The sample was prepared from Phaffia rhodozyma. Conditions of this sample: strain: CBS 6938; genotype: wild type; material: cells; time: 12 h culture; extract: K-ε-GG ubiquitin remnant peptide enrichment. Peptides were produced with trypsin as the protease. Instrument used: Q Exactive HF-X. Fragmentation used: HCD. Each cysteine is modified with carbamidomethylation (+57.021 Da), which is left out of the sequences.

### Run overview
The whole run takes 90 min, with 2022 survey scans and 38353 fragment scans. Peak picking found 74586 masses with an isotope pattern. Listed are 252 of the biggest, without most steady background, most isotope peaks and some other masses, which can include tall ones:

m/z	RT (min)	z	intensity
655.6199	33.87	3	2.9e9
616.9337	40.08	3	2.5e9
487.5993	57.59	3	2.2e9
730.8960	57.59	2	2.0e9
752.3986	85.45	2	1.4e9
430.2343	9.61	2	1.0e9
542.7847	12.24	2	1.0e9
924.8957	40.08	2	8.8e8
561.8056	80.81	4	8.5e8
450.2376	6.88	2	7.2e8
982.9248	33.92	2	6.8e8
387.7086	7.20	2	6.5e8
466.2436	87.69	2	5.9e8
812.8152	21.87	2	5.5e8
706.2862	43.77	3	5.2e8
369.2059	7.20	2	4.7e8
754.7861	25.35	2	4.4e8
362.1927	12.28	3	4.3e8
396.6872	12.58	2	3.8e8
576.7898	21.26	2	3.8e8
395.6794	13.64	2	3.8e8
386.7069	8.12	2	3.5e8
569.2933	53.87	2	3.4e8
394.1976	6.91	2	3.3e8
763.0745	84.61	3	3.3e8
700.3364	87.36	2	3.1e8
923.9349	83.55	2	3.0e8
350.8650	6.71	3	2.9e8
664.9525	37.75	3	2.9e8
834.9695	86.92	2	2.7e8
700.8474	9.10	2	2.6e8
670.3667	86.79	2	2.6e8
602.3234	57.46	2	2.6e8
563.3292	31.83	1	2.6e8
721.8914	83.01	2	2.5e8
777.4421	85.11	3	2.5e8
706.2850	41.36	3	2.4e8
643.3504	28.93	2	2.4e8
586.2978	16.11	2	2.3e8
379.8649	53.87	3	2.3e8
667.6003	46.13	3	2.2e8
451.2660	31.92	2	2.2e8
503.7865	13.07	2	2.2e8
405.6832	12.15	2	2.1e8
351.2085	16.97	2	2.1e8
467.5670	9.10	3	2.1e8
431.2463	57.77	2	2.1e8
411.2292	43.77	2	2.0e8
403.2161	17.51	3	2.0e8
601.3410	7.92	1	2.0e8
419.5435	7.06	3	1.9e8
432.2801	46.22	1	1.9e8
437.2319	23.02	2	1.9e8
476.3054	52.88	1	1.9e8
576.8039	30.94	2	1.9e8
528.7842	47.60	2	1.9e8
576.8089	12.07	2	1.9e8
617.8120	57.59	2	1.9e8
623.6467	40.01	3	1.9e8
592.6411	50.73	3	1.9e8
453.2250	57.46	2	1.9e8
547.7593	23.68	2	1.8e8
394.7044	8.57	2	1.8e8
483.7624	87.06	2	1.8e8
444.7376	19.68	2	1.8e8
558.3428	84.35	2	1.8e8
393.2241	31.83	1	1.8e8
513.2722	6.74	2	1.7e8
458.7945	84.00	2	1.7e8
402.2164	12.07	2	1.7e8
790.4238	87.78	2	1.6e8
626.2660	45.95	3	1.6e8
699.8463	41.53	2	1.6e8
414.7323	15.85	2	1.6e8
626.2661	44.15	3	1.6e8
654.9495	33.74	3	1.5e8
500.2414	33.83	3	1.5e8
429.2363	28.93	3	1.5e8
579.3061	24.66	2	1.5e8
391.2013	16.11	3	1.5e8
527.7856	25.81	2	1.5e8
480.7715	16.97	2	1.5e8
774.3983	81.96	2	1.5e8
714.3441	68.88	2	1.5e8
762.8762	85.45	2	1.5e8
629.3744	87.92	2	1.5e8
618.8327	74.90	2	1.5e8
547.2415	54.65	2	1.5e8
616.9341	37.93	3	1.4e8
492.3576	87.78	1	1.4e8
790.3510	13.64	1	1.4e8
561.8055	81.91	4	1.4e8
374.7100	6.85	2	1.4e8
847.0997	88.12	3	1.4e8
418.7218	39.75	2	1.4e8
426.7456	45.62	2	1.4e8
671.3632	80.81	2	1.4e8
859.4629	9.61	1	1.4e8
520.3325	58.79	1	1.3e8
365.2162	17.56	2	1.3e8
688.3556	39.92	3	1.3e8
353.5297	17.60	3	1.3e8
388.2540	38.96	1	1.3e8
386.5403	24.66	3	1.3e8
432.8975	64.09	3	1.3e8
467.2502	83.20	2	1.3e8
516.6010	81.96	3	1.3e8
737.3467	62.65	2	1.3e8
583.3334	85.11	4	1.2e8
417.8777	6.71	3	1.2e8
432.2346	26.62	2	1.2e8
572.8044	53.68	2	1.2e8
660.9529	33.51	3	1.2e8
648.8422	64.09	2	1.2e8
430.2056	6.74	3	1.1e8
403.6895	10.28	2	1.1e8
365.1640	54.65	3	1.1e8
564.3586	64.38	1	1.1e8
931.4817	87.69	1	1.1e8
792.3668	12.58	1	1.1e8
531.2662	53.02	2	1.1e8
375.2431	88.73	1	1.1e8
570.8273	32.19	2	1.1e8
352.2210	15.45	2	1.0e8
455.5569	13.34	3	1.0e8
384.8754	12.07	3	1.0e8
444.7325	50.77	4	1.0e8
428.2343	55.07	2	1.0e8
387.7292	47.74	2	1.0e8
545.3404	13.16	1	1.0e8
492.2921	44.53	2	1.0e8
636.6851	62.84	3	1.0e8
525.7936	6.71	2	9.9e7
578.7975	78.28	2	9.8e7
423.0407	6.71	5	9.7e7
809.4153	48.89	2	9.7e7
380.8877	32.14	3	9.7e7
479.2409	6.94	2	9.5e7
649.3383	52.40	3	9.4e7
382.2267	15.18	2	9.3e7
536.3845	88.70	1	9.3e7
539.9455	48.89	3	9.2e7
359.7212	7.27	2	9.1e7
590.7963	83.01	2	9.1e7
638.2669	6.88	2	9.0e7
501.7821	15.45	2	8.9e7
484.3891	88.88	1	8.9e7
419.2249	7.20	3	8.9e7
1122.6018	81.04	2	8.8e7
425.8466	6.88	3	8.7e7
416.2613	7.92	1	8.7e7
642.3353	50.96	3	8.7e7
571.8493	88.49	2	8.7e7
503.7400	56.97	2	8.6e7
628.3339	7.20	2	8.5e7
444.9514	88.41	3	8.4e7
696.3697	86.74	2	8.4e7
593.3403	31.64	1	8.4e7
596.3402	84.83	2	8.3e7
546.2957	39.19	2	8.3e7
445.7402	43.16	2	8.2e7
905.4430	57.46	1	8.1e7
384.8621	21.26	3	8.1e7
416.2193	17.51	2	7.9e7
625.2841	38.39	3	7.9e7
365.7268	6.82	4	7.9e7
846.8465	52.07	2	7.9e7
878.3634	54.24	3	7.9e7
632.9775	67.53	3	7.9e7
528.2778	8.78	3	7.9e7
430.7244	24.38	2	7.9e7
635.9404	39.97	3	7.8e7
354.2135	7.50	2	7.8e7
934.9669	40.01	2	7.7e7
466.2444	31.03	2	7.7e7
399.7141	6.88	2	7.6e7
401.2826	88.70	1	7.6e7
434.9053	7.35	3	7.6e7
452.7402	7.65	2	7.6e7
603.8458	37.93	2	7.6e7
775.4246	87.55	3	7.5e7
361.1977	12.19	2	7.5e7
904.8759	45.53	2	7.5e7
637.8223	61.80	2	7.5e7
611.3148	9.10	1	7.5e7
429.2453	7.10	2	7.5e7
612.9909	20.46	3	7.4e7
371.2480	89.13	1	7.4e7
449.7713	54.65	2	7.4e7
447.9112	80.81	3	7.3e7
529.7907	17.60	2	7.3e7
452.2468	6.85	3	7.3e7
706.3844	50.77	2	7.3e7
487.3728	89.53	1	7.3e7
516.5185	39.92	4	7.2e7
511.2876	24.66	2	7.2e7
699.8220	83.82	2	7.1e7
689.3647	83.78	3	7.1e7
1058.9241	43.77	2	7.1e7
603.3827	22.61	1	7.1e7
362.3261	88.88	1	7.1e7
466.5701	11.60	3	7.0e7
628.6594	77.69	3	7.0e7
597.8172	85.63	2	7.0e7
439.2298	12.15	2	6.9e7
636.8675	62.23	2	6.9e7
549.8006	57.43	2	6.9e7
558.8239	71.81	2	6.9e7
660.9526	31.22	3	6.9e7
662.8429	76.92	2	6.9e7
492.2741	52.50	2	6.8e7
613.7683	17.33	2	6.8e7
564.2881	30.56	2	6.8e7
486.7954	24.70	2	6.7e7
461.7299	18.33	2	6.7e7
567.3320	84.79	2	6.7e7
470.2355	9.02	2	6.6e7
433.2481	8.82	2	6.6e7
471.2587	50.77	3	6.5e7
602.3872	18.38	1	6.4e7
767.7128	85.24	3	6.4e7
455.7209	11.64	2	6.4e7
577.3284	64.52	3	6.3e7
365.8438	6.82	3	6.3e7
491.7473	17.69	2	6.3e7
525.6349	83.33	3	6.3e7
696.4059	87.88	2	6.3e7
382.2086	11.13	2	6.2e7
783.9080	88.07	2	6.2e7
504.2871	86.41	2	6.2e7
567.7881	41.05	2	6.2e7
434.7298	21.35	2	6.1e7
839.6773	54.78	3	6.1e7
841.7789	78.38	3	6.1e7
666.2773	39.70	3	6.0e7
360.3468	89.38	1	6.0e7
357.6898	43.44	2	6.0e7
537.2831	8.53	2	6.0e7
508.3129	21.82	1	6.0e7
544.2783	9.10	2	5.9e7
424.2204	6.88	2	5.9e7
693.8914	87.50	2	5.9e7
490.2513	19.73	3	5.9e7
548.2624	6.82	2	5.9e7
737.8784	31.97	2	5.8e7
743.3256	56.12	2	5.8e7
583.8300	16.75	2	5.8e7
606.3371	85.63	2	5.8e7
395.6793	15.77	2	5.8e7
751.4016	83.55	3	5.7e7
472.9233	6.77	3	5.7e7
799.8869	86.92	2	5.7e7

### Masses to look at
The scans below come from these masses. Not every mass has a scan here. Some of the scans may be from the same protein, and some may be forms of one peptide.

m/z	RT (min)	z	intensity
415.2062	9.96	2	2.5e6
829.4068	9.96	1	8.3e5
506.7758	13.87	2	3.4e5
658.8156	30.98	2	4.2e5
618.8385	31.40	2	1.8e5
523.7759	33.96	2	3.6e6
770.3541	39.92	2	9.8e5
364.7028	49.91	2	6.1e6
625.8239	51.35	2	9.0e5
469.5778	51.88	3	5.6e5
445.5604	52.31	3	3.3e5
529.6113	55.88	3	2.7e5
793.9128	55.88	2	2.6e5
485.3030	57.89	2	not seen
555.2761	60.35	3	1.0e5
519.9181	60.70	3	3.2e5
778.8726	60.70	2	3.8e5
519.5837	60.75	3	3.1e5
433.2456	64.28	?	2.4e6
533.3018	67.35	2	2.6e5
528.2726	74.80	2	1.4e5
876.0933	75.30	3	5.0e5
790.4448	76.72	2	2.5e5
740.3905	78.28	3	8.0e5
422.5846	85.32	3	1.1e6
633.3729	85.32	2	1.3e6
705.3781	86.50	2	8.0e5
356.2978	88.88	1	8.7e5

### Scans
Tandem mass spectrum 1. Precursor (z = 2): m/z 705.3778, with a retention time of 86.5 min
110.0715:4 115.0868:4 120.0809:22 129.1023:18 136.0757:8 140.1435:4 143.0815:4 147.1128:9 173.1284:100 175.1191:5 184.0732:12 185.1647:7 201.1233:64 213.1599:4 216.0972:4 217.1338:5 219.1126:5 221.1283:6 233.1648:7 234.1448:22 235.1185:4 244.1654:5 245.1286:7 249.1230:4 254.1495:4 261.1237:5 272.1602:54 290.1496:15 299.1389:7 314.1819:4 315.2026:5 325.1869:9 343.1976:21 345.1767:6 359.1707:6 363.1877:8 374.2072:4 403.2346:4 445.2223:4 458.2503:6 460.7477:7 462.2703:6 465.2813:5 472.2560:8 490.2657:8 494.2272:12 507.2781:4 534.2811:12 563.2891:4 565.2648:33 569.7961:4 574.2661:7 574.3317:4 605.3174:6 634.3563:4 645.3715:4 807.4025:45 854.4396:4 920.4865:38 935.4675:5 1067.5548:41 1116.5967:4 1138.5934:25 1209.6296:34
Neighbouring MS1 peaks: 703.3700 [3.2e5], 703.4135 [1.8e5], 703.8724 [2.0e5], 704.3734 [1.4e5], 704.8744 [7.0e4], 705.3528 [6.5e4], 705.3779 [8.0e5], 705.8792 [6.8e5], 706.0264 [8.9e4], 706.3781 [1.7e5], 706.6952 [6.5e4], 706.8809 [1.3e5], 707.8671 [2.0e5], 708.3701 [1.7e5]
Suggested sequence: SIAAFIK[GG]AMESK
Match probability: 0.99
From: Uncharacterized protein (A0A0F7SVI1, Phaffia rhodozyma)
Peaks accounted for: y1+ (147.1128) | y2+ (234.1448) | y3+ (363.1877) | y4+ (494.2272) | y5+ (565.2648) | y6+ (807.4025) | y7+ (920.4865) | y7++ (460.7477) | y8+ (1067.5548) | y8++ (534.2811) | y9+ (1138.5934) | y9++ (569.7961) | y10+ (1209.6296) | y10++ (605.3174) | b2+ (201.1233) | b3+ (272.1602) | b4+ (343.1976) | b5+ (490.2657) | y1-H2O+ (129.1023) | y3-H2O+ (345.1767) | b3-H2O+ (254.1495) | b4-H2O+ (325.1869) | b5-H2O+ (472.2560) | a2+ (173.1284) | a3+ (244.1654) | a4+ (315.2026) | a5+ (462.2703) | int. AA-CO (115.0868) | int. AA (143.0815) | int. AF (219.1126) | int. AAF (290.1496) | int. K[GG]A (314.1819) | int. IAAF (403.2346) | int. K[GG]AM (445.2223) | int. K[GG]AME (574.2661) | int. AFIK[GG] (574.3317) | imm F (120.0809)

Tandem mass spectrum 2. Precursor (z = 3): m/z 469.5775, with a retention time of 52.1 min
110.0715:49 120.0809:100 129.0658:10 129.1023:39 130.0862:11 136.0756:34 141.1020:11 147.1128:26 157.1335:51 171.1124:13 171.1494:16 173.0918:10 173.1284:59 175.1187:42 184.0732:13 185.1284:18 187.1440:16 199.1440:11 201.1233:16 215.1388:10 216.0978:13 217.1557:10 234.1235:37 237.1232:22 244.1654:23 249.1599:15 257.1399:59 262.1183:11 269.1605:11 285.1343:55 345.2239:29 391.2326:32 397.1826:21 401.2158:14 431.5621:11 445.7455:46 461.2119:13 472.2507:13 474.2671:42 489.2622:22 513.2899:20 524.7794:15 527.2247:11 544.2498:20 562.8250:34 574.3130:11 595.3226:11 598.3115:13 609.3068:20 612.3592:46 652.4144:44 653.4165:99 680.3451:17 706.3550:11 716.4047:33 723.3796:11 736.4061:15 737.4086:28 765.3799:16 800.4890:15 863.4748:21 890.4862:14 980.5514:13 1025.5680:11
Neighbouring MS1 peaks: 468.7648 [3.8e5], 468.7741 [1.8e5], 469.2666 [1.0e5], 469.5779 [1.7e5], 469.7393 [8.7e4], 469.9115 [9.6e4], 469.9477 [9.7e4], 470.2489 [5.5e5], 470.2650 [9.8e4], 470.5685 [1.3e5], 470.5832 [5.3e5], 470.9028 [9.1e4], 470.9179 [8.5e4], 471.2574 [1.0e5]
Suggested sequence: PGGGQFFK[GG]EGIR
Match probability: 0.99
From: Uncharacterized protein (A0A0F7SNP1, Phaffia rhodozyma)
Peaks accounted for: y1+ (175.1187) | y3+ (345.2239) | y4+ (474.2671) | y5+ (716.4047) | y6+ (863.4748) | y9++ (598.3115) | b5+ (397.1826) | b6+ (544.2498) | b6-NH3+ (527.2247) | imm F (120.0809)

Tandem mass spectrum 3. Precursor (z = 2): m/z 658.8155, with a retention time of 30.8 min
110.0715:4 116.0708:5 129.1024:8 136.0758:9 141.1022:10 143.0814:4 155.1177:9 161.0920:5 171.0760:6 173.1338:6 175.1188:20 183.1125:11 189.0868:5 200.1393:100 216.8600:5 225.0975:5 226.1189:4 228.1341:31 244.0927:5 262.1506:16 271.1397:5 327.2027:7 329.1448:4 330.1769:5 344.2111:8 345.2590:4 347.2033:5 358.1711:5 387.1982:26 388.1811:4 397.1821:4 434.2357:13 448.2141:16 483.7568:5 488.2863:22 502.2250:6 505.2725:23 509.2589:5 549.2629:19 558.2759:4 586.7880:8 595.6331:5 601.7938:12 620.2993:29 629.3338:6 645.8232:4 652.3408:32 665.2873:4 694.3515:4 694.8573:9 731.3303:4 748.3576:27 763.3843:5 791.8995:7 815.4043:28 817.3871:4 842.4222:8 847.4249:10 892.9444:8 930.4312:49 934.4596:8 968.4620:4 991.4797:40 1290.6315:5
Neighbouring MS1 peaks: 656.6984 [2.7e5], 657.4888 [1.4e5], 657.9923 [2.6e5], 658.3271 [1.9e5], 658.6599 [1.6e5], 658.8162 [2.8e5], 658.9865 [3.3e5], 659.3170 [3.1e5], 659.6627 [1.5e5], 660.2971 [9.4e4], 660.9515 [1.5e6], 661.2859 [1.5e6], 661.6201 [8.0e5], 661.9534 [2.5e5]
Suggested sequence: SGK[GG]DYFASTAR
Match probability: 0.99
From: Uncharacterized protein (A0A0F7ST13, Phaffia rhodozyma)
Peaks accounted for: y1+ (175.1188) | y3+ (347.2033) | y4+ (434.2357) | y5+ (505.2725) | y6+ (652.3408) | y7+ (815.4043) | y8+ (930.4312) | y9++ (586.7880) | b3+ (387.1982) | b4+ (502.2250) | b5+ (665.2873) | y3-NH3+ (330.1769) | imm Y (136.0758)

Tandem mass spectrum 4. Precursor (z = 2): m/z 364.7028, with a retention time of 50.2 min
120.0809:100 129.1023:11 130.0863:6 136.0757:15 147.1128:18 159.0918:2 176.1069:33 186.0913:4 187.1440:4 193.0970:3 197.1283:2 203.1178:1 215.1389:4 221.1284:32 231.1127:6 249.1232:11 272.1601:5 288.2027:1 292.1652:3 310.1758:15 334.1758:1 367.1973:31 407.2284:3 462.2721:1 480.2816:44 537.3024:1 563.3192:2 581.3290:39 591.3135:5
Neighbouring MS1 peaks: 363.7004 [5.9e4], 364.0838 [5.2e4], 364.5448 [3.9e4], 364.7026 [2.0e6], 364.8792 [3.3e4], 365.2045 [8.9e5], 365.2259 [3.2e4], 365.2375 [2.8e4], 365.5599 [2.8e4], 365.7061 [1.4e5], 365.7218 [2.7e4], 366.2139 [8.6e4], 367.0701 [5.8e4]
Suggested sequence: none found

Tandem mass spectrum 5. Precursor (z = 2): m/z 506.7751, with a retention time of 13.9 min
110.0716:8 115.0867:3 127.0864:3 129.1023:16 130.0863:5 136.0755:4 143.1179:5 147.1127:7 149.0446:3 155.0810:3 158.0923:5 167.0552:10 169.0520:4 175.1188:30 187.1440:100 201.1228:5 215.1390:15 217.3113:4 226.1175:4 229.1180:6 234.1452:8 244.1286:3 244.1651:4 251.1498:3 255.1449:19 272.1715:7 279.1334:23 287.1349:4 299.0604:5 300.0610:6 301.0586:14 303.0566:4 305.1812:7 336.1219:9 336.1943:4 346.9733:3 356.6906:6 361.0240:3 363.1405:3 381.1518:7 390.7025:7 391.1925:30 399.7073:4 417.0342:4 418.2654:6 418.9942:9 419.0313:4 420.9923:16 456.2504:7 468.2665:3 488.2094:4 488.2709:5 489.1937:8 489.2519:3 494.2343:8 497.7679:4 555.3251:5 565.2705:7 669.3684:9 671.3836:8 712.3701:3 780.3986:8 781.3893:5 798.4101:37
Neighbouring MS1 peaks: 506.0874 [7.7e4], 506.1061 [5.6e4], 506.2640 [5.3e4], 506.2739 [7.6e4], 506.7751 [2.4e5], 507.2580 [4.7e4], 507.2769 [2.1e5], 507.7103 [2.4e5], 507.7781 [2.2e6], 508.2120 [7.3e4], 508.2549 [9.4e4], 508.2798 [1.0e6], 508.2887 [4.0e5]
Suggested sequence: TIENHLASK
Match probability: 0.99
From: Uncharacterized protein (A0A0F7SVI1, Phaffia rhodozyma)
Peaks accounted for: y1+ (147.1127) | y2+ (234.1452) | y3+ (305.1812) | y4+ (418.2654) | y5+ (555.3251) | y6+ (669.3684) | y7+ (798.4101) | y7++ (399.7073) | y8++ (456.2504) | b2+ (215.1390) | y1-H2O+ (129.1023) | y1-NH3+ (130.0863) | y4-NH3++ (201.1228) | y7-H2O+ (780.3986) | y7-NH3+ (781.3893) | y7-H2O++ (390.7025) | y7-NH3++ (391.1925) | a2+ (187.1440) | prec-H2O++ (497.7679) | int. HL (251.1498) | int. ENH-H2O (363.1405) | int. ENH (381.1518) | int. IENH (494.2343) | imm H (110.0716)

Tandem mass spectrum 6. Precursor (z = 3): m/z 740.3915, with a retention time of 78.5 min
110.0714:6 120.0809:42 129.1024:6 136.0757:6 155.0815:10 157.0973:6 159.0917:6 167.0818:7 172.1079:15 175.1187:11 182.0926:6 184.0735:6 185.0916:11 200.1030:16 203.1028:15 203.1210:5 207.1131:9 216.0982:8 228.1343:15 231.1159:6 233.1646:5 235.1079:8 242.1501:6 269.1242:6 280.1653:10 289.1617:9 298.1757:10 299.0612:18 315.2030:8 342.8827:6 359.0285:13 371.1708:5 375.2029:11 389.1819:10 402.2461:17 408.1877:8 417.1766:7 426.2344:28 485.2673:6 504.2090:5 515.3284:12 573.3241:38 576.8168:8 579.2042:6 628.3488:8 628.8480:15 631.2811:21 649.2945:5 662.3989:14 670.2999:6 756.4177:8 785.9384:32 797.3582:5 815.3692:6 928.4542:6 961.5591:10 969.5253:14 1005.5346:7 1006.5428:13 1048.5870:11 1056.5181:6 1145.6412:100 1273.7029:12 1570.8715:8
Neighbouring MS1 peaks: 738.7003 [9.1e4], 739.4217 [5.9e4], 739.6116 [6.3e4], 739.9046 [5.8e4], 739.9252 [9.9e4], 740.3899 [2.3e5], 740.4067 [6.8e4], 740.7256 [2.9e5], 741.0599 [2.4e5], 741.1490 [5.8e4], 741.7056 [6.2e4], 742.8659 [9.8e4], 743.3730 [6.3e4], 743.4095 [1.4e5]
Suggested sequence: QASFSQPSLQPSGK[GG]FILNR
Match probability: 0.99
From: Endoplasmic reticulum protein EP58, contains filamin rod domain and KDEL motif (A0A0F7SLZ7, Phaffia rhodozyma)
Peaks accounted for: y1+ (175.1187) | y2+ (289.1617) | y3+ (402.2461) | y4+ (515.3284) | y5+ (662.3989) | y7+ (961.5591) | y8+ (1048.5870) | y9+ (1145.6412) | y9++ (573.3241) | y10+ (1273.7029) | y13+ (1570.8715) | y13++ (785.9384) | b2+ (200.1030) | b6+ (649.2945) | y10-H2O++ (628.3488) | b2-H2O+ (182.0926) | b3-H2O+ (269.1242) | b4-NH3+ (417.1766) | b5-NH3+ (504.2090) | b6-H2O+ (631.2811) | b8-H2O+ (815.3692) | b9-H2O+ (928.4542) | b10-H2O+ (1056.5181) | a2+ (172.1079) | int. PS-CO (157.0973) | int. PS-H2O (167.0818) | int. PS (185.0916) | int. SF-CO (207.1131) | int. SQ (216.0982) | int. LN (228.1343) | int. SF (235.1079) | int. LQ (242.1501) | int. PSL-H2O (280.1653) | int. PSL (298.1757) | int. QPSL (426.2344) | imm F (120.0809)

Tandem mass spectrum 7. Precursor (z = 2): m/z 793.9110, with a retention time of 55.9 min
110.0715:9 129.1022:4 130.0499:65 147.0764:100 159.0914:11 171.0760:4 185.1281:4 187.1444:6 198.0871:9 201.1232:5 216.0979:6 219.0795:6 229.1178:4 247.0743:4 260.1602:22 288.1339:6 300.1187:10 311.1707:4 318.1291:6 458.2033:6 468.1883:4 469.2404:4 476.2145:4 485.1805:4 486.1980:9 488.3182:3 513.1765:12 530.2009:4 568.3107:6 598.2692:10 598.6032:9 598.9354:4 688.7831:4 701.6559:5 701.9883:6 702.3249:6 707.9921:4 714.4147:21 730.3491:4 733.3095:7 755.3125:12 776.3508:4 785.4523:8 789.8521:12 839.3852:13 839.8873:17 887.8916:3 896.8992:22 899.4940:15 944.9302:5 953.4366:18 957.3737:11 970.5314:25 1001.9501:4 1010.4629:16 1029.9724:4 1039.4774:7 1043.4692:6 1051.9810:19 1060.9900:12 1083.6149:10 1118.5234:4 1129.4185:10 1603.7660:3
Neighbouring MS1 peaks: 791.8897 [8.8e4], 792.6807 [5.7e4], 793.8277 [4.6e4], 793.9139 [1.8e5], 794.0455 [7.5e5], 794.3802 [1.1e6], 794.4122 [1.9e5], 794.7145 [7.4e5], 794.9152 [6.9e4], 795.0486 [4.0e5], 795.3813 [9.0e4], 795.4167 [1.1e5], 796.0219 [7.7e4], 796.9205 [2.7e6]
Suggested sequence: ESTWLANAPEK[GG]VK
Match probability: 0.90
Alternatives: ESTWLANAPEKVK[GG] (0.10)
The site of the modification is ambiguous.
From: Targeting complex (TRAPP) subunit (A0A0F7SF83, Phaffia rhodozyma)
Peaks accounted for (best match): y3+ (488.3182) | y5+ (714.4147) | y6+ (785.4523) | y7+ (899.4940) | y8+ (970.5314) | y9+ (1083.6149) | b3+ (318.1291) | y1-H2O+ (129.1022) | b3-H2O+ (300.1187) | b4-H2O+ (486.1980) | b9-NH3+ (953.4366) | int. PEK[GG] (469.2404) | int. PEK[GG]V (568.3107) | imm W (159.0914)

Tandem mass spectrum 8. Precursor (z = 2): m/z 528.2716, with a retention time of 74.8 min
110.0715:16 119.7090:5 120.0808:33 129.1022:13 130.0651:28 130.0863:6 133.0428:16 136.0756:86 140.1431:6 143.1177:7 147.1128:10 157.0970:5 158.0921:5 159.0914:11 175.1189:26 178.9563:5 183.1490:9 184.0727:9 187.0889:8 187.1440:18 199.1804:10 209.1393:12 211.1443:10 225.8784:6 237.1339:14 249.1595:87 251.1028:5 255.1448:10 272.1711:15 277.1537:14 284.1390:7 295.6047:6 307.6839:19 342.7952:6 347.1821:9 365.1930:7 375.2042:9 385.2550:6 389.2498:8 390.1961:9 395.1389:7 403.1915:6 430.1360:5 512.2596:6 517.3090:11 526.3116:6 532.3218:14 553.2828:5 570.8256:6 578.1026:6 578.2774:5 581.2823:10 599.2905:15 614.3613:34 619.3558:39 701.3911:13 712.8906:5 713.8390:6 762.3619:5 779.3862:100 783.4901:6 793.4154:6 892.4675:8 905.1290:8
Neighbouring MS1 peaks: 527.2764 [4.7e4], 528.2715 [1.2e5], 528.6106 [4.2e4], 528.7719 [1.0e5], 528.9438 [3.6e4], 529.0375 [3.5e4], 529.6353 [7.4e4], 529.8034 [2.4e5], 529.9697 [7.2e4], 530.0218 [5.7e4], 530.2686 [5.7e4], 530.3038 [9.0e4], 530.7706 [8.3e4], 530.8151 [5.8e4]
Suggested sequence: YICSFLPR
Match probability: 0.99
From: DNA replication licensing factor MCM6 (A0A0F7STT1, Phaffia rhodozyma)
Peaks accounted for: y1+ (175.1189) | y2+ (272.1711) | y3+ (385.2550) | y4+ (532.3218) | y5+ (619.3558) | y6+ (779.3862) | y6++ (390.1961) | y7+ (892.4675) | b2+ (277.1537) | y1-NH3+ (158.0921) | y2-NH3+ (255.1448) | y6-NH3+ (762.3619) | a2+ (249.1595) | int. LP-CO (183.1490) | int. LP (211.1443) | int. CSF (395.1389) | imm F (120.0808) | imm C(cam) (133.0428) | imm Y (136.0756)

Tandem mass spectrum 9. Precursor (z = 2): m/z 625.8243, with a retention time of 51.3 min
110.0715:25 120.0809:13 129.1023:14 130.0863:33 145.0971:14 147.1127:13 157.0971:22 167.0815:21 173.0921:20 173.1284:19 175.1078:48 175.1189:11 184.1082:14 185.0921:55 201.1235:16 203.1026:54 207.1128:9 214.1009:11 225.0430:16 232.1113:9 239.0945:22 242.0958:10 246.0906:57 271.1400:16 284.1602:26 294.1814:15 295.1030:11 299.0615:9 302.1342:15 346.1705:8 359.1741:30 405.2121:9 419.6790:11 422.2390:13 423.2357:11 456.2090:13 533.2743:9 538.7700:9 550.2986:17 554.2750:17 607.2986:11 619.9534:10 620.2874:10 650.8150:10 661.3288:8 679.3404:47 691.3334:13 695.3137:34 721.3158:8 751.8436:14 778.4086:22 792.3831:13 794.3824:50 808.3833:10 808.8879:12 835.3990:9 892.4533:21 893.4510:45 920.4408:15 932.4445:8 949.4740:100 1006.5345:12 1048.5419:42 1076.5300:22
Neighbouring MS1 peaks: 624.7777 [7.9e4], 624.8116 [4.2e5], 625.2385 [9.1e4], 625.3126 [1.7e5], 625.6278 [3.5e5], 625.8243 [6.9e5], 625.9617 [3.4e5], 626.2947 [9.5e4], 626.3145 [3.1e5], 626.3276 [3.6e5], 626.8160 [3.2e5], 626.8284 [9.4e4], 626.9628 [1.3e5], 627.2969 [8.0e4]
Suggested sequence: TTVGNVEQQFK
Match probability: 0.99
From: DNA replication licensing factor MCM6 (A0A0F7STT1, Phaffia rhodozyma)
Peaks accounted for: y1+ (147.1127) | y2+ (294.1814) | y3+ (422.2390) | y4+ (550.2986) | y5+ (679.3404) | y6+ (778.4086) | y7+ (892.4533) | y8+ (949.4740) | y9+ (1048.5419) | b2+ (203.1026) | y1-H2O+ (129.1023) | y1-NH3+ (130.0863) | y3-NH3+ (405.2121) | y4-NH3+ (533.2743) | y5-H2O+ (661.3288) | y8-NH3+ (932.4445) | b2-H2O+ (185.0921) | b3-H2O+ (284.1602) | b5-NH3+ (456.2090) | a2+ (175.1078) | int. VG (157.0971) | int. TV-CO (173.1284) | int. TV (201.1235) | int. VGN (271.1400) | imm F (120.0809)
Likely interfering peptide: QMLSDSHGVQTHMTFR (3+, m/z 625.63): y1+ (175.1189) | y3+ (423.2357) | y4+ (554.2750) | y5+ (691.3334) | y6+ (792.3831) | y7+ (920.4408) | y9+ (1076.5300)

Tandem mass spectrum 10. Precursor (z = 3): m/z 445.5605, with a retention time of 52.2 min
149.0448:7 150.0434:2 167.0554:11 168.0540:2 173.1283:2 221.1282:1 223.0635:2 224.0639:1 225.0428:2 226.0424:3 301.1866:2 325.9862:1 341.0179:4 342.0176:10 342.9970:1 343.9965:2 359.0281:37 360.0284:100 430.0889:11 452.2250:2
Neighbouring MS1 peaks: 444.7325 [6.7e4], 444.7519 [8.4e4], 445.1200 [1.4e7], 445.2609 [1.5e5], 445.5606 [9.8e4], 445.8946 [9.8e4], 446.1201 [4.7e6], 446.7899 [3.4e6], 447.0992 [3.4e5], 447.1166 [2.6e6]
Suggested sequence: AMVHAPYIYNR
Match probability: 0.60
From: DNA replication licensing factor MCM6 (A0A0F7STT1, Phaffia rhodozyma), if the peptide is right
Peaks accounted for: y3+ (452.2250)

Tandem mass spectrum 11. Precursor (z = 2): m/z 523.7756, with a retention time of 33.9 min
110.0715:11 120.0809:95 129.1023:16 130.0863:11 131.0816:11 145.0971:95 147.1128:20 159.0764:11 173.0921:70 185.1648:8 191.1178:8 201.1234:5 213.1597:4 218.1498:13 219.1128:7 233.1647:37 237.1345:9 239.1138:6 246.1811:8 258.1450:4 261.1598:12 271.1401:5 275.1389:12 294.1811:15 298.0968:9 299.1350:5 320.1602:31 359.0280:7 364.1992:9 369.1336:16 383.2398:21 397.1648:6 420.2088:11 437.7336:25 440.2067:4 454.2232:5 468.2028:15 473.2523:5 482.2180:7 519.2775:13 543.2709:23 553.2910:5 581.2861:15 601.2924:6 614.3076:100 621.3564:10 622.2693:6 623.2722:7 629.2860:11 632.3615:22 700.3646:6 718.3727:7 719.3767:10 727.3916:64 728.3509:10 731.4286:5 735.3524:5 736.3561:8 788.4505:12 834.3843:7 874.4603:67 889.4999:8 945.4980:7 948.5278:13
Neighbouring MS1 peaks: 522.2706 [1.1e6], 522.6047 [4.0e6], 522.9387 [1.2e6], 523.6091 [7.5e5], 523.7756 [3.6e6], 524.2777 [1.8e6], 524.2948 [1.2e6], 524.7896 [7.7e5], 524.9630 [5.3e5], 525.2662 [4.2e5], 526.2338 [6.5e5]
Suggested sequence: TAFLACHVK
Match probability: 0.99
From: DNA replication licensing factor MCM6 (A0A0F7STT1, Phaffia rhodozyma)
Peaks accounted for: y1+ (147.1128) | y2+ (246.1811) | y3+ (383.2398) | y4+ (543.2709) | y5+ (614.3076) | y6+ (727.3916) | y6++ (364.1992) | y7+ (874.4603) | y7++ (437.7336) | y8+ (945.4980) | y8++ (473.2523) | b2+ (173.0921) | b3+ (320.1602) | y1-H2O+ (129.1023) | y1-NH3+ (130.0863) | a2+ (145.0971) | int. AF-CO (191.1178) | int. AF (219.1128) | int. FL-CO (233.1647) | int. HV (237.1345) | int. FL (261.1598) | int. CH (298.0968) | int. ACH (369.1336) | int. CHV (397.1648) | int. ACHV (468.2028) | int. LACH (482.2180) | imm H (110.0715) | imm F (120.0809)

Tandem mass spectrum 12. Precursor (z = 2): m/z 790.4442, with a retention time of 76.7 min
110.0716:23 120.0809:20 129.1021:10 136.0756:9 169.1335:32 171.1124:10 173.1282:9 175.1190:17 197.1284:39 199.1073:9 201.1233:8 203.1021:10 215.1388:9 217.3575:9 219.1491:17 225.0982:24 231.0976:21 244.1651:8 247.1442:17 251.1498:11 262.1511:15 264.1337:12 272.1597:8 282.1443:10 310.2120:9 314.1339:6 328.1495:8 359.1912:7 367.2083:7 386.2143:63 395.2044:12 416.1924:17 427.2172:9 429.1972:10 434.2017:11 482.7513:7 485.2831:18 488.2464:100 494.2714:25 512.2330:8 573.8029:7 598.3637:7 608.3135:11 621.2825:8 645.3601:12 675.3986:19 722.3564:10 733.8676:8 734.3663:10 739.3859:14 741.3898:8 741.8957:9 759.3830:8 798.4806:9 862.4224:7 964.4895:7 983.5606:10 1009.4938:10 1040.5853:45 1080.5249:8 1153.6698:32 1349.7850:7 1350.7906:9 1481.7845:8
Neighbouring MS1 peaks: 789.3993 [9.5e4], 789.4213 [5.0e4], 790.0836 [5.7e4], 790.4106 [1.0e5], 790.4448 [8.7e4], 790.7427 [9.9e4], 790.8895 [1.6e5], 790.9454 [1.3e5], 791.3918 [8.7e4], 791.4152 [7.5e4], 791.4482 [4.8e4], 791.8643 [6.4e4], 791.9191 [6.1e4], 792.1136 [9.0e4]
Suggested sequence: TEPVIGGQSLLVPNR
Match probability: 0.99
From: Uncharacterized protein (A0A0F7SVI1, Phaffia rhodozyma)
Peaks accounted for: y1+ (175.1190) | y3+ (386.2143) | y4+ (485.2831) | y5+ (598.3637) | y7+ (798.4806) | y9+ (983.5606) | y10+ (1040.5853) | y11+ (1153.6698) | y13+ (1349.7850) | y13++ (675.3986) | b2+ (231.0976) | b3+ (328.1495) | b4+ (427.2172) | a2+ (203.1021) | int. PVI (310.2120) | y13+ iso1 (1350.7906)

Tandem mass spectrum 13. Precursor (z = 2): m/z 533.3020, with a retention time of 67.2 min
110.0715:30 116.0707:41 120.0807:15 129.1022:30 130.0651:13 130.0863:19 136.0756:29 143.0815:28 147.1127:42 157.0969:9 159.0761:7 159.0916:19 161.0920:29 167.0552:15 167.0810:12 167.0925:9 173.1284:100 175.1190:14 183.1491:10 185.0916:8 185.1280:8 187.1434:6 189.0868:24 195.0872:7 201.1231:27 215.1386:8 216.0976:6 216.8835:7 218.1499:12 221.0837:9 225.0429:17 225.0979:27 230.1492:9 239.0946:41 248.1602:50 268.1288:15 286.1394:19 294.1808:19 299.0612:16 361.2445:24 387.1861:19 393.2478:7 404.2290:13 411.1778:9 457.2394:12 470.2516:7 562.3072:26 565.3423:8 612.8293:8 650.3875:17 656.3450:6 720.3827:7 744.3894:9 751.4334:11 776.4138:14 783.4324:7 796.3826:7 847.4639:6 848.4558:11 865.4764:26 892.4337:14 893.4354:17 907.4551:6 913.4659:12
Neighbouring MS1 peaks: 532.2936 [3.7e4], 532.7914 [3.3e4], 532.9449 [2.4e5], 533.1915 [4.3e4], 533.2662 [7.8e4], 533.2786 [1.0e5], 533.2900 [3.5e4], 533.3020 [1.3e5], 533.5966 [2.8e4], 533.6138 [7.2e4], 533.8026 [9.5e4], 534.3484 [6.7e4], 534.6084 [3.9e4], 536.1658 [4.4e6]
Suggested sequence: SLNTGSLVFK
Match probability: 0.95
From: Endoplasmic reticulum protein EP58, contains filamin rod domain and KDEL motif (A0A0F7SLZ7, Phaffia rhodozyma)
Peaks accounted for: y1+ (147.1127) | y2+ (294.1808) | y3+ (393.2478) | y6+ (650.3875) | y7+ (751.4334) | y8+ (865.4764) | b2+ (201.1231) | y1-H2O+ (129.1022) | y1-NH3+ (130.0863) | y8-H2O+ (847.4639) | y8-NH3+ (848.4558) | a2+ (173.1284) | imm F (120.0807)

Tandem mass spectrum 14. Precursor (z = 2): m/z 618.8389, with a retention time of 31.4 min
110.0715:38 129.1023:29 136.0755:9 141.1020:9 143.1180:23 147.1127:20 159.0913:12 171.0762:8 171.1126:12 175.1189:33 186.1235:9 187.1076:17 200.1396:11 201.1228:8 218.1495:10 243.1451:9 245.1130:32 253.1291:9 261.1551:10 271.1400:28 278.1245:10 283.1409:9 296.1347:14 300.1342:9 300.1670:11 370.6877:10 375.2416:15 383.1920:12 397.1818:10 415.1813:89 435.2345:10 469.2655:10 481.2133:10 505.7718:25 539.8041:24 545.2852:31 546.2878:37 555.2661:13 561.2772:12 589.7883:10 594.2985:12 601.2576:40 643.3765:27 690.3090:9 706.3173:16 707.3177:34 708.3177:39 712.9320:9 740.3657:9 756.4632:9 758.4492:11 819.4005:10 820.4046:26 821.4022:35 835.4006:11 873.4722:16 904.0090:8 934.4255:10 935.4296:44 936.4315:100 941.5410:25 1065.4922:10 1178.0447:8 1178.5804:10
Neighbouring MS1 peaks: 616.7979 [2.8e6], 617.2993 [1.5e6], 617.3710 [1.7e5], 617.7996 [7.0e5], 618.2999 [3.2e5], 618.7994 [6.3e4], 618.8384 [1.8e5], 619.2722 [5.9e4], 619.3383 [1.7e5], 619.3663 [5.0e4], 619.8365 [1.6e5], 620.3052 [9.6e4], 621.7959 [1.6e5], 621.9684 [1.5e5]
Suggested sequence: SAHGQLPSIQAK
Match probability: 0.99
From: Uncharacterized protein (A0A0F7SVI1, Phaffia rhodozyma)
Peaks accounted for: y1+ (147.1127) | y2+ (218.1495) | y6+ (643.3765) | y7+ (756.4632) | y9+ (941.5410) | y10++ (539.8041) | b3+ (296.1347) | b5+ (481.2133) | b6+ (594.2985) | y1-H2O+ (129.1023) | y2-H2O+ (200.1396) | y2-NH3+ (201.1228) | b3-H2O+ (278.1245) | imm H (110.0715)

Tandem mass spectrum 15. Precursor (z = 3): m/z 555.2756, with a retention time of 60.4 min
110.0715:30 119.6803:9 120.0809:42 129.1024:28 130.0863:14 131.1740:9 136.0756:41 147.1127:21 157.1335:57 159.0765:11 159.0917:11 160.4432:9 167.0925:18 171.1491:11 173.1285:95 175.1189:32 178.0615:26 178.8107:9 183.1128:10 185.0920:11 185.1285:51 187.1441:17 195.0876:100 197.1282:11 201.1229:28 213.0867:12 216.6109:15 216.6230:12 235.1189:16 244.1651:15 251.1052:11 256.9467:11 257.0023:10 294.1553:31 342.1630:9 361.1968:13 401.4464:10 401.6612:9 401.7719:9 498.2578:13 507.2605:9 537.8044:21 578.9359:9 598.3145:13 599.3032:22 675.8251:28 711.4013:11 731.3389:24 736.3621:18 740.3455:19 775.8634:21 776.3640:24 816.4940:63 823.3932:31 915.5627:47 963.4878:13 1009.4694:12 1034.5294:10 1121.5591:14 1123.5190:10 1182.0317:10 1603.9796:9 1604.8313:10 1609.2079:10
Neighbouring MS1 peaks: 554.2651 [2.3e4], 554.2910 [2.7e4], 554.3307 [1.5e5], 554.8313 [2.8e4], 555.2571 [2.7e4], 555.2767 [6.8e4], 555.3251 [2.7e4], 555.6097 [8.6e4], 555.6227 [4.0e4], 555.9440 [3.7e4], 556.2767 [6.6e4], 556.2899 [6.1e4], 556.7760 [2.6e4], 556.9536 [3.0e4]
Suggested sequence: IAEGGLNWSHTHWR
Match probability: 0.99
From: Endoplasmic reticulum protein EP58, contains filamin rod domain and KDEL motif (A0A0F7SLZ7, Phaffia rhodozyma)
Peaks accounted for: y1+ (175.1189) | y2+ (361.1968) | y3+ (498.2578) | y4+ (599.3032) | y5+ (736.3621) | y6+ (823.3932) | y7+ (1009.4694) | y8+ (1123.5190) | y11++ (675.8251) | y12++ (740.3455) | y13++ (775.8634) | b2+ (185.1285) | y12-H2O++ (731.3389) | a2+ (157.1335) | imm H (110.0715) | imm W (159.0917) | y13++ iso1 (776.3640)

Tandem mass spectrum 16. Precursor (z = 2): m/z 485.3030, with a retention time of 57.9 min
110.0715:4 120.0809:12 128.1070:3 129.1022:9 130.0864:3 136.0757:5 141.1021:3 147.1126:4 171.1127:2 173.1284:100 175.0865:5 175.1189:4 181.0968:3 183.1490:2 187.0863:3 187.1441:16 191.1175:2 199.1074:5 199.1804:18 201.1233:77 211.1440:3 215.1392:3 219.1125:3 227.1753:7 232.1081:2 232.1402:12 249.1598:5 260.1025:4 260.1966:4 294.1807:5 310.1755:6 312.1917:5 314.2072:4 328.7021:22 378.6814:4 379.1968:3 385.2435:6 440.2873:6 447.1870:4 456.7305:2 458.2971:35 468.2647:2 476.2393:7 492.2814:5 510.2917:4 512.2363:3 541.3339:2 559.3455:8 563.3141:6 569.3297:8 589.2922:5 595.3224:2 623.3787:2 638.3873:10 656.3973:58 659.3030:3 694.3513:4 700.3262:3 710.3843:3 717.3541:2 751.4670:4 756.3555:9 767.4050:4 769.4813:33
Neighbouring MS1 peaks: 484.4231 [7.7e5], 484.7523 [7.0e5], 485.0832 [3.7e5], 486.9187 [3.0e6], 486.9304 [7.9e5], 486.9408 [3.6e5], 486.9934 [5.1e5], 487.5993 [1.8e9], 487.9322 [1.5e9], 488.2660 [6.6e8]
Suggested sequence: TVLPTPTLK
Match probability: 0.99
From: Phosphatidylinositol transfer protein PDR16 and related proteins (A0A0F7SJY5, Phaffia rhodozyma)
Peaks accounted for: y1+ (147.1126) | y2+ (260.1966) | y4+ (458.2971) | y5+ (559.3455) | y6+ (656.3973) | y6++ (328.7021) | y7+ (769.4813) | y7++ (385.2435) | b2+ (201.1233) | b3+ (314.2072) | y1-H2O+ (129.1022) | y1-NH3+ (130.0864) | y4-H2O+ (440.2873) | y5-H2O+ (541.3339) | y6-H2O+ (638.3873) | y7-H2O+ (751.4670) | a2+ (173.1284) | int. PT-CO (171.1127) | int. PT-H2O (181.0968) | int. LP-CO (183.1490) | int. TL-CO (187.1441) | int. PT (199.1074) | int. LP (211.1440) | int. TL (215.1392) | int. LPT-H2O (294.1807) | int. LPT (312.1917) | int. PTPTL (510.2917)

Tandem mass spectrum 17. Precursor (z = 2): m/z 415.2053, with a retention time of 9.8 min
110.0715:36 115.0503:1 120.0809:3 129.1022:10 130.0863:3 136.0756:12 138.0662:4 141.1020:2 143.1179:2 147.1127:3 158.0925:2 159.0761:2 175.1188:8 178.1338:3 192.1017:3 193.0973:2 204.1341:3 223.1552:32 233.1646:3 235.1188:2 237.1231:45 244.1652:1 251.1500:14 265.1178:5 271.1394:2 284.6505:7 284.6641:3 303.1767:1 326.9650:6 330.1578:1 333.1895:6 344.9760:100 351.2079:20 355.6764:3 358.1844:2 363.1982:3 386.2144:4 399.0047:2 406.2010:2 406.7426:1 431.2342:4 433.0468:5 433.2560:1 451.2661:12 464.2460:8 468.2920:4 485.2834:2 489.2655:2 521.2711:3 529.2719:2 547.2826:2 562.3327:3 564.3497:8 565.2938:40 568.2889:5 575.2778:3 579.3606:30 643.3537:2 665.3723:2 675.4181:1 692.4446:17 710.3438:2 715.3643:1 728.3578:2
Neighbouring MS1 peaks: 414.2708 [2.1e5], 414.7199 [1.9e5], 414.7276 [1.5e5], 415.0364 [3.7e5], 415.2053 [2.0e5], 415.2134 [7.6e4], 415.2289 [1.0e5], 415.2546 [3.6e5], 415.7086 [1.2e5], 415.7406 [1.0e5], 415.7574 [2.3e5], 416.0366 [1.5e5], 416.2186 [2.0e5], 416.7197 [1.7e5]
Suggested sequence: TYTTSTR
Match probability: 0.99
From: Endoplasmic reticulum protein EP58, contains filamin rod domain and KDEL motif (A0A0F7SLZ7, Phaffia rhodozyma)
Peaks accounted for: y1+ (175.1188) | y3+ (363.1982) | y4+ (464.2460) | y5+ (565.2938) | y6+ (728.3578) | b2+ (265.1178) | y1-NH3+ (158.0925) | y5-H2O+ (547.2826) | y6-H2O+ (710.3438) | y6-H2O++ (355.6764) | a2+ (237.1231) | prec-H2O++ (406.2010) | imm Y (136.0756)

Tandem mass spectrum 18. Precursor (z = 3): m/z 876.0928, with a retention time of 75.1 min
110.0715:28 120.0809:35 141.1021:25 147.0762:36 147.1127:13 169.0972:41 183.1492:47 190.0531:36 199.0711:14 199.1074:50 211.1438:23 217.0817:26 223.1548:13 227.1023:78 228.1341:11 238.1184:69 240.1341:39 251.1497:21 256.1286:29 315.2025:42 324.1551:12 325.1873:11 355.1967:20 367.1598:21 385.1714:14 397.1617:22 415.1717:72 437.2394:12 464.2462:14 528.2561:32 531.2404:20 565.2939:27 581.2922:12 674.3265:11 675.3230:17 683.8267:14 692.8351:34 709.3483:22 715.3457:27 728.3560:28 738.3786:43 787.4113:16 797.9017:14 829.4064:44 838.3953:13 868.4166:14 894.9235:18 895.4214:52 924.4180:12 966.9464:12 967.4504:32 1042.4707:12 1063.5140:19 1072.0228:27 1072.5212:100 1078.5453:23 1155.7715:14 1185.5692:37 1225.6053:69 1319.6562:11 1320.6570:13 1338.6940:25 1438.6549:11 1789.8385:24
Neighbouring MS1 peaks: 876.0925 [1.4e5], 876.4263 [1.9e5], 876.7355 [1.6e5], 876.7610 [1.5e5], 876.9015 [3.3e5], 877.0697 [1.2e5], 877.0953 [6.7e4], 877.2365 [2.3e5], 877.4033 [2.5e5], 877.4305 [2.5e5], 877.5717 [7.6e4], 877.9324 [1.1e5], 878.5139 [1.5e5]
Compared with scan 17, the neutral mass is about 1796.86 Da heavier. Recurring here: scan 17's y4+, y5+ and y6+.
Suggested sequence: ASVPEPIGSPAADDFTK[GG]TYTTSTR
Match probability: 0.90
From: Endoplasmic reticulum protein EP58, contains filamin rod domain and KDEL motif (A0A0F7SLZ7, Phaffia rhodozyma)
Peaks accounted for: y4+ (464.2462) | y5+ (565.2939) | y6+ (728.3560) | y7+ (829.4064) | y10+ (1319.6562) | y15++ (894.9235) | y17++ (966.9464) | y19++ (1072.0228) | b4+ (355.1967) | b6+ (581.2922) | y19-NH3++ (1063.5140) | y22-H2O++ (1225.6053) | b3-H2O+ (240.1341) | int. SPA-H2O (238.1184) | int. SPA (256.1286) | int. PEP (324.1551) | int. PEPI (437.2394) | imm F (120.0809) | y10+ iso1 (1320.6570)

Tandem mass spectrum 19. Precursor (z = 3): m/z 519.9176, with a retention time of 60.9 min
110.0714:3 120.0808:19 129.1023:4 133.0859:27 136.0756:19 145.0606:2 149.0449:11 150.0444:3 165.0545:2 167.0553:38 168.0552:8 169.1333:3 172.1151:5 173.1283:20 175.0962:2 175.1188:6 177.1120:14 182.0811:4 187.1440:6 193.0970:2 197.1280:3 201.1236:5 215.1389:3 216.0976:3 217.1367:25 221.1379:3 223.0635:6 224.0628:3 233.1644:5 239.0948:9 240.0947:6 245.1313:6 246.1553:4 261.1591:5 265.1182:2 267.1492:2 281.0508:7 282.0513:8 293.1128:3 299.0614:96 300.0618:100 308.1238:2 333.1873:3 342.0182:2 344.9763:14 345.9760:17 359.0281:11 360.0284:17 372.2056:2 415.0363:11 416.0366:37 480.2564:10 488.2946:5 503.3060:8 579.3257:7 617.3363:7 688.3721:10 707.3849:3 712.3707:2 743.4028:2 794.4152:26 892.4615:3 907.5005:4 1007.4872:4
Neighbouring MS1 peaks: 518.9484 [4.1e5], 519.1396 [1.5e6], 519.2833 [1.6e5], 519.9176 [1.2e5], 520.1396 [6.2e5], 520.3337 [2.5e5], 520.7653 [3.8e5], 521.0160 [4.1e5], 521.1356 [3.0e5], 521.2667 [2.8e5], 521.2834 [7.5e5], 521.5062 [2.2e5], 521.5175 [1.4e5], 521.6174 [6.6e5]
Suggested sequence: SGYELDGFAEK[GG]AR with an M+1 precursor
Match probability: 0.90
From: Uncharacterized protein (A0A0F7SNP1, Phaffia rhodozyma)
Peaks accounted for: y1+ (175.1188) | y2+ (246.1553) | y3+ (488.2946) | y4+ (617.3363) | y5+ (688.3721) | y7+ (892.4615) | y8+ (1007.4872) | b2+ (145.0606) | b3+ (308.1238) | imm F (120.0808) | imm Y (136.0756)

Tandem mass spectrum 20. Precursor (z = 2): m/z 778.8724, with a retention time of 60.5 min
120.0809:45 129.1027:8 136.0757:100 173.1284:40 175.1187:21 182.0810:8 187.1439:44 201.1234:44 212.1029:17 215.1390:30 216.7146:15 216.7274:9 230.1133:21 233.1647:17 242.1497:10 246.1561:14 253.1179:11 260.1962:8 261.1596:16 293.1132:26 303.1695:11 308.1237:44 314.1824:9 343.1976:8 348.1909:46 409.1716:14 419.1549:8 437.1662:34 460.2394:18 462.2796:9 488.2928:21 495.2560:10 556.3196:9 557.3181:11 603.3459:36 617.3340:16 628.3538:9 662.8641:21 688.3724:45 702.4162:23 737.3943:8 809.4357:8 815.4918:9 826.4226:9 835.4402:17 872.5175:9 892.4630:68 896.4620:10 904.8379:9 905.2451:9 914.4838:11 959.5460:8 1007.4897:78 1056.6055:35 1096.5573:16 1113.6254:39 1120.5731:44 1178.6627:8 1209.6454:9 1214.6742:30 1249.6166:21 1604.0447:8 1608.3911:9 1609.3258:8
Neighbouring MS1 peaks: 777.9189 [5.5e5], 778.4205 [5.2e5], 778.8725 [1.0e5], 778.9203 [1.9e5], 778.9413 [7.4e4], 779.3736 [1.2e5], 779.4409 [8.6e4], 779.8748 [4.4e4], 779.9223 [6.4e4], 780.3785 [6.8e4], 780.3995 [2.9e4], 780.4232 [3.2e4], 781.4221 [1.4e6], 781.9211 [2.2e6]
Suggested sequence: SGYELDGFAEK[GG]AR
Match probability: 0.99
From: Uncharacterized protein (A0A0F7SNP1, Phaffia rhodozyma)
Peaks accounted for: y1+ (175.1187) | y2+ (246.1561) | y3+ (488.2928) | y4+ (617.3340) | y5+ (688.3724) | y6+ (835.4402) | y7+ (892.4630) | y8+ (1007.4897) | y9+ (1120.5731) | y10+ (1249.6166) | b3+ (308.1237) | b4+ (437.1662) | b4-H2O+ (419.1549) | a4+ (409.1716) | int. YE (293.1132) | int. K[GG]A (314.1824) | imm F (120.0809) | imm Y (136.0757)

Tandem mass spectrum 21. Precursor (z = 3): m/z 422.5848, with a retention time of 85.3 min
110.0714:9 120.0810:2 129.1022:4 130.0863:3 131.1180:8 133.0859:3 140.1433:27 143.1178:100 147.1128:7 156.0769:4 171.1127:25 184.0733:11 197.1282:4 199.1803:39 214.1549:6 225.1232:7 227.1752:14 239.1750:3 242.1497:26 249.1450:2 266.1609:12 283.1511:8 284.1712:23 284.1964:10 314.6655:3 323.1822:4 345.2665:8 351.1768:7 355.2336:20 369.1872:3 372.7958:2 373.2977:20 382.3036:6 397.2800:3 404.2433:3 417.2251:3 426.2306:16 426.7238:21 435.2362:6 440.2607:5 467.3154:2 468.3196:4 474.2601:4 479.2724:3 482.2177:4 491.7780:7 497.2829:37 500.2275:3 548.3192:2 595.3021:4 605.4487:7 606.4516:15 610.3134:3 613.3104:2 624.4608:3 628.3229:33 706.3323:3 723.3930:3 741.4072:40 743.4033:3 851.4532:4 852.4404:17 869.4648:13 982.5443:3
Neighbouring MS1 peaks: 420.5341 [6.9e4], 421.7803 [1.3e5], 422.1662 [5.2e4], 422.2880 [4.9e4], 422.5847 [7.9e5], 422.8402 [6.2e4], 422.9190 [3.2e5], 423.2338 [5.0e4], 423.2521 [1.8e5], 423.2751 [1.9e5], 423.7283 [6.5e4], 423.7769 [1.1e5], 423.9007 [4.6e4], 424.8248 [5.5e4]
Suggested sequence: GLLLQLMGGVHK
Match probability: 0.99
From: DNA replication licensing factor MCM6 (A0A0F7STT1, Phaffia rhodozyma)
Peaks accounted for: y1+ (147.1128) | y2+ (284.1712) | y4+ (440.2607) | y5+ (497.2829) | y5++ (249.1450) | y6+ (628.3229) | y6++ (314.6655) | y7+ (741.4072) | y8+ (869.4648) | y8++ (435.2362) | y9+ (982.5443) | y9++ (491.7780) | y10++ (548.3192) | b2+ (171.1127) | b3+ (284.1964) | b4+ (397.2800) | y1-H2O+ (129.1022) | y1-NH3+ (130.0863) | y2-H2O+ (266.1609) | y8-NH3+ (852.4404) | y8-NH3++ (426.7238) | a2+ (143.1178) | int. LL-CO (199.1803) | int. LQ-CO (214.1549) | int. LL (227.1752) | int. LQ (242.1497) | int. GGVH (351.1768) | int. LLQ (355.2336) | int. LLLQ (468.3196) | imm H (110.0714)

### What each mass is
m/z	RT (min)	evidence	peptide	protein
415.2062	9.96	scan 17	TYTTSTR	Endoplasmic reticulum protein EP58, contains filamin rod domain and KDEL motif (A0A0F7SLZ7)
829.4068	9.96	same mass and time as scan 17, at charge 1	TYTTSTR	Endoplasmic reticulum protein EP58, contains filamin rod domain and KDEL motif (A0A0F7SLZ7)
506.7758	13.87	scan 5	TIENHLASK	Uncharacterized protein (A0A0F7SVI1)
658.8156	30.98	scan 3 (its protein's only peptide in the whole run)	SGK[GG]DYFASTAR	Uncharacterized protein (A0A0F7ST13) (rests on one peptide)
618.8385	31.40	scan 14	SAHGQLPSIQAK	Uncharacterized protein (A0A0F7SVI1)
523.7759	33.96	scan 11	TAFLACHVK	DNA replication licensing factor MCM6 (A0A0F7STT1)
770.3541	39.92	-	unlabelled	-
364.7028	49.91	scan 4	unlabelled	-
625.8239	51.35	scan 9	TTVGNVEQQFK	DNA replication licensing factor MCM6 (A0A0F7STT1)
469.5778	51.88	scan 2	PGGGQFFK[GG]EGIR	Uncharacterized protein (A0A0F7SNP1)
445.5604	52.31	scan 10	AMVHAPYIYNR (uncertain)	DNA replication licensing factor MCM6 (A0A0F7STT1), if the peptide is right
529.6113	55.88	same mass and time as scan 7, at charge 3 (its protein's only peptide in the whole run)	ESTWLANAPEK[GG]VK (site uncertain)	Targeting complex (TRAPP) subunit (A0A0F7SF83) (rests on one peptide)
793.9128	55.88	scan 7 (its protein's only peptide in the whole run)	ESTWLANAPEK[GG]VK (site uncertain)	Targeting complex (TRAPP) subunit (A0A0F7SF83) (rests on one peptide)
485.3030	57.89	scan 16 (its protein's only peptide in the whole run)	TVLPTPTLK	Phosphatidylinositol transfer protein PDR16 and related proteins (A0A0F7SJY5) (rests on one peptide)
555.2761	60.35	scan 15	IAEGGLNWSHTHWR	Endoplasmic reticulum protein EP58, contains filamin rod domain and KDEL motif (A0A0F7SLZ7)
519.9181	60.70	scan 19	SGYELDGFAEK[GG]AR with an M+1 precursor	Uncharacterized protein (A0A0F7SNP1)
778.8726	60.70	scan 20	SGYELDGFAEK[GG]AR	Uncharacterized protein (A0A0F7SNP1)
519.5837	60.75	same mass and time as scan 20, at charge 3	SGYELDGFAEK[GG]AR	Uncharacterized protein (A0A0F7SNP1)
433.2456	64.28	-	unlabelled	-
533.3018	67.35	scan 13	SLNTGSLVFK	Endoplasmic reticulum protein EP58, contains filamin rod domain and KDEL motif (A0A0F7SLZ7)
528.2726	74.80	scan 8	YICSFLPR	DNA replication licensing factor MCM6 (A0A0F7STT1)
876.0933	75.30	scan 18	ASVPEPIGSPAADDFTK[GG]TYTTSTR	Endoplasmic reticulum protein EP58, contains filamin rod domain and KDEL motif (A0A0F7SLZ7)
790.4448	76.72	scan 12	TEPVIGGQSLLVPNR	Uncharacterized protein (A0A0F7SVI1)
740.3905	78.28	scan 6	QASFSQPSLQPSGK[GG]FILNR	Endoplasmic reticulum protein EP58, contains filamin rod domain and KDEL motif (A0A0F7SLZ7)
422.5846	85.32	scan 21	GLLLQLMGGVHK	DNA replication licensing factor MCM6 (A0A0F7STT1)
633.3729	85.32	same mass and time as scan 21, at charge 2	GLLLQLMGGVHK	DNA replication licensing factor MCM6 (A0A0F7STT1)
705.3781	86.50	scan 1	SIAAFIK[GG]AMESK	Uncharacterized protein (A0A0F7SVI1)
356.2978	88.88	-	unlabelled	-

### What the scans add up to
- Scans 1, 5, 12 and 14: 4 peptides of Uncharacterized protein (A0A0F7SVI1, Phaffia rhodozyma). These scans cover residues 171-182, 253-261, 499-510 and 681-695 of its 875 residues.
- Scans 2, 19 and 20: 2 peptides of Uncharacterized protein (A0A0F7SNP1, Phaffia rhodozyma). These scans cover residues 342-354 and 478-489 of its 613 residues.
- Scans 6, 13, 15, 17 and 18: 5 peptides of Endoplasmic reticulum protein EP58, contains filamin rod domain and KDEL motif (A0A0F7SLZ7, Phaffia rhodozyma). These scans cover residues 6-48, 587-596 and 649-662 of its 695 residues.
- Scans 8, 9, 11 and 21: 4 peptides of DNA replication licensing factor MCM6 (A0A0F7STT1, Phaffia rhodozyma). These scans cover residues 277-287, 414-422, 489-500 and 530-537 of its 975 residues. Scan 10 may belong here too.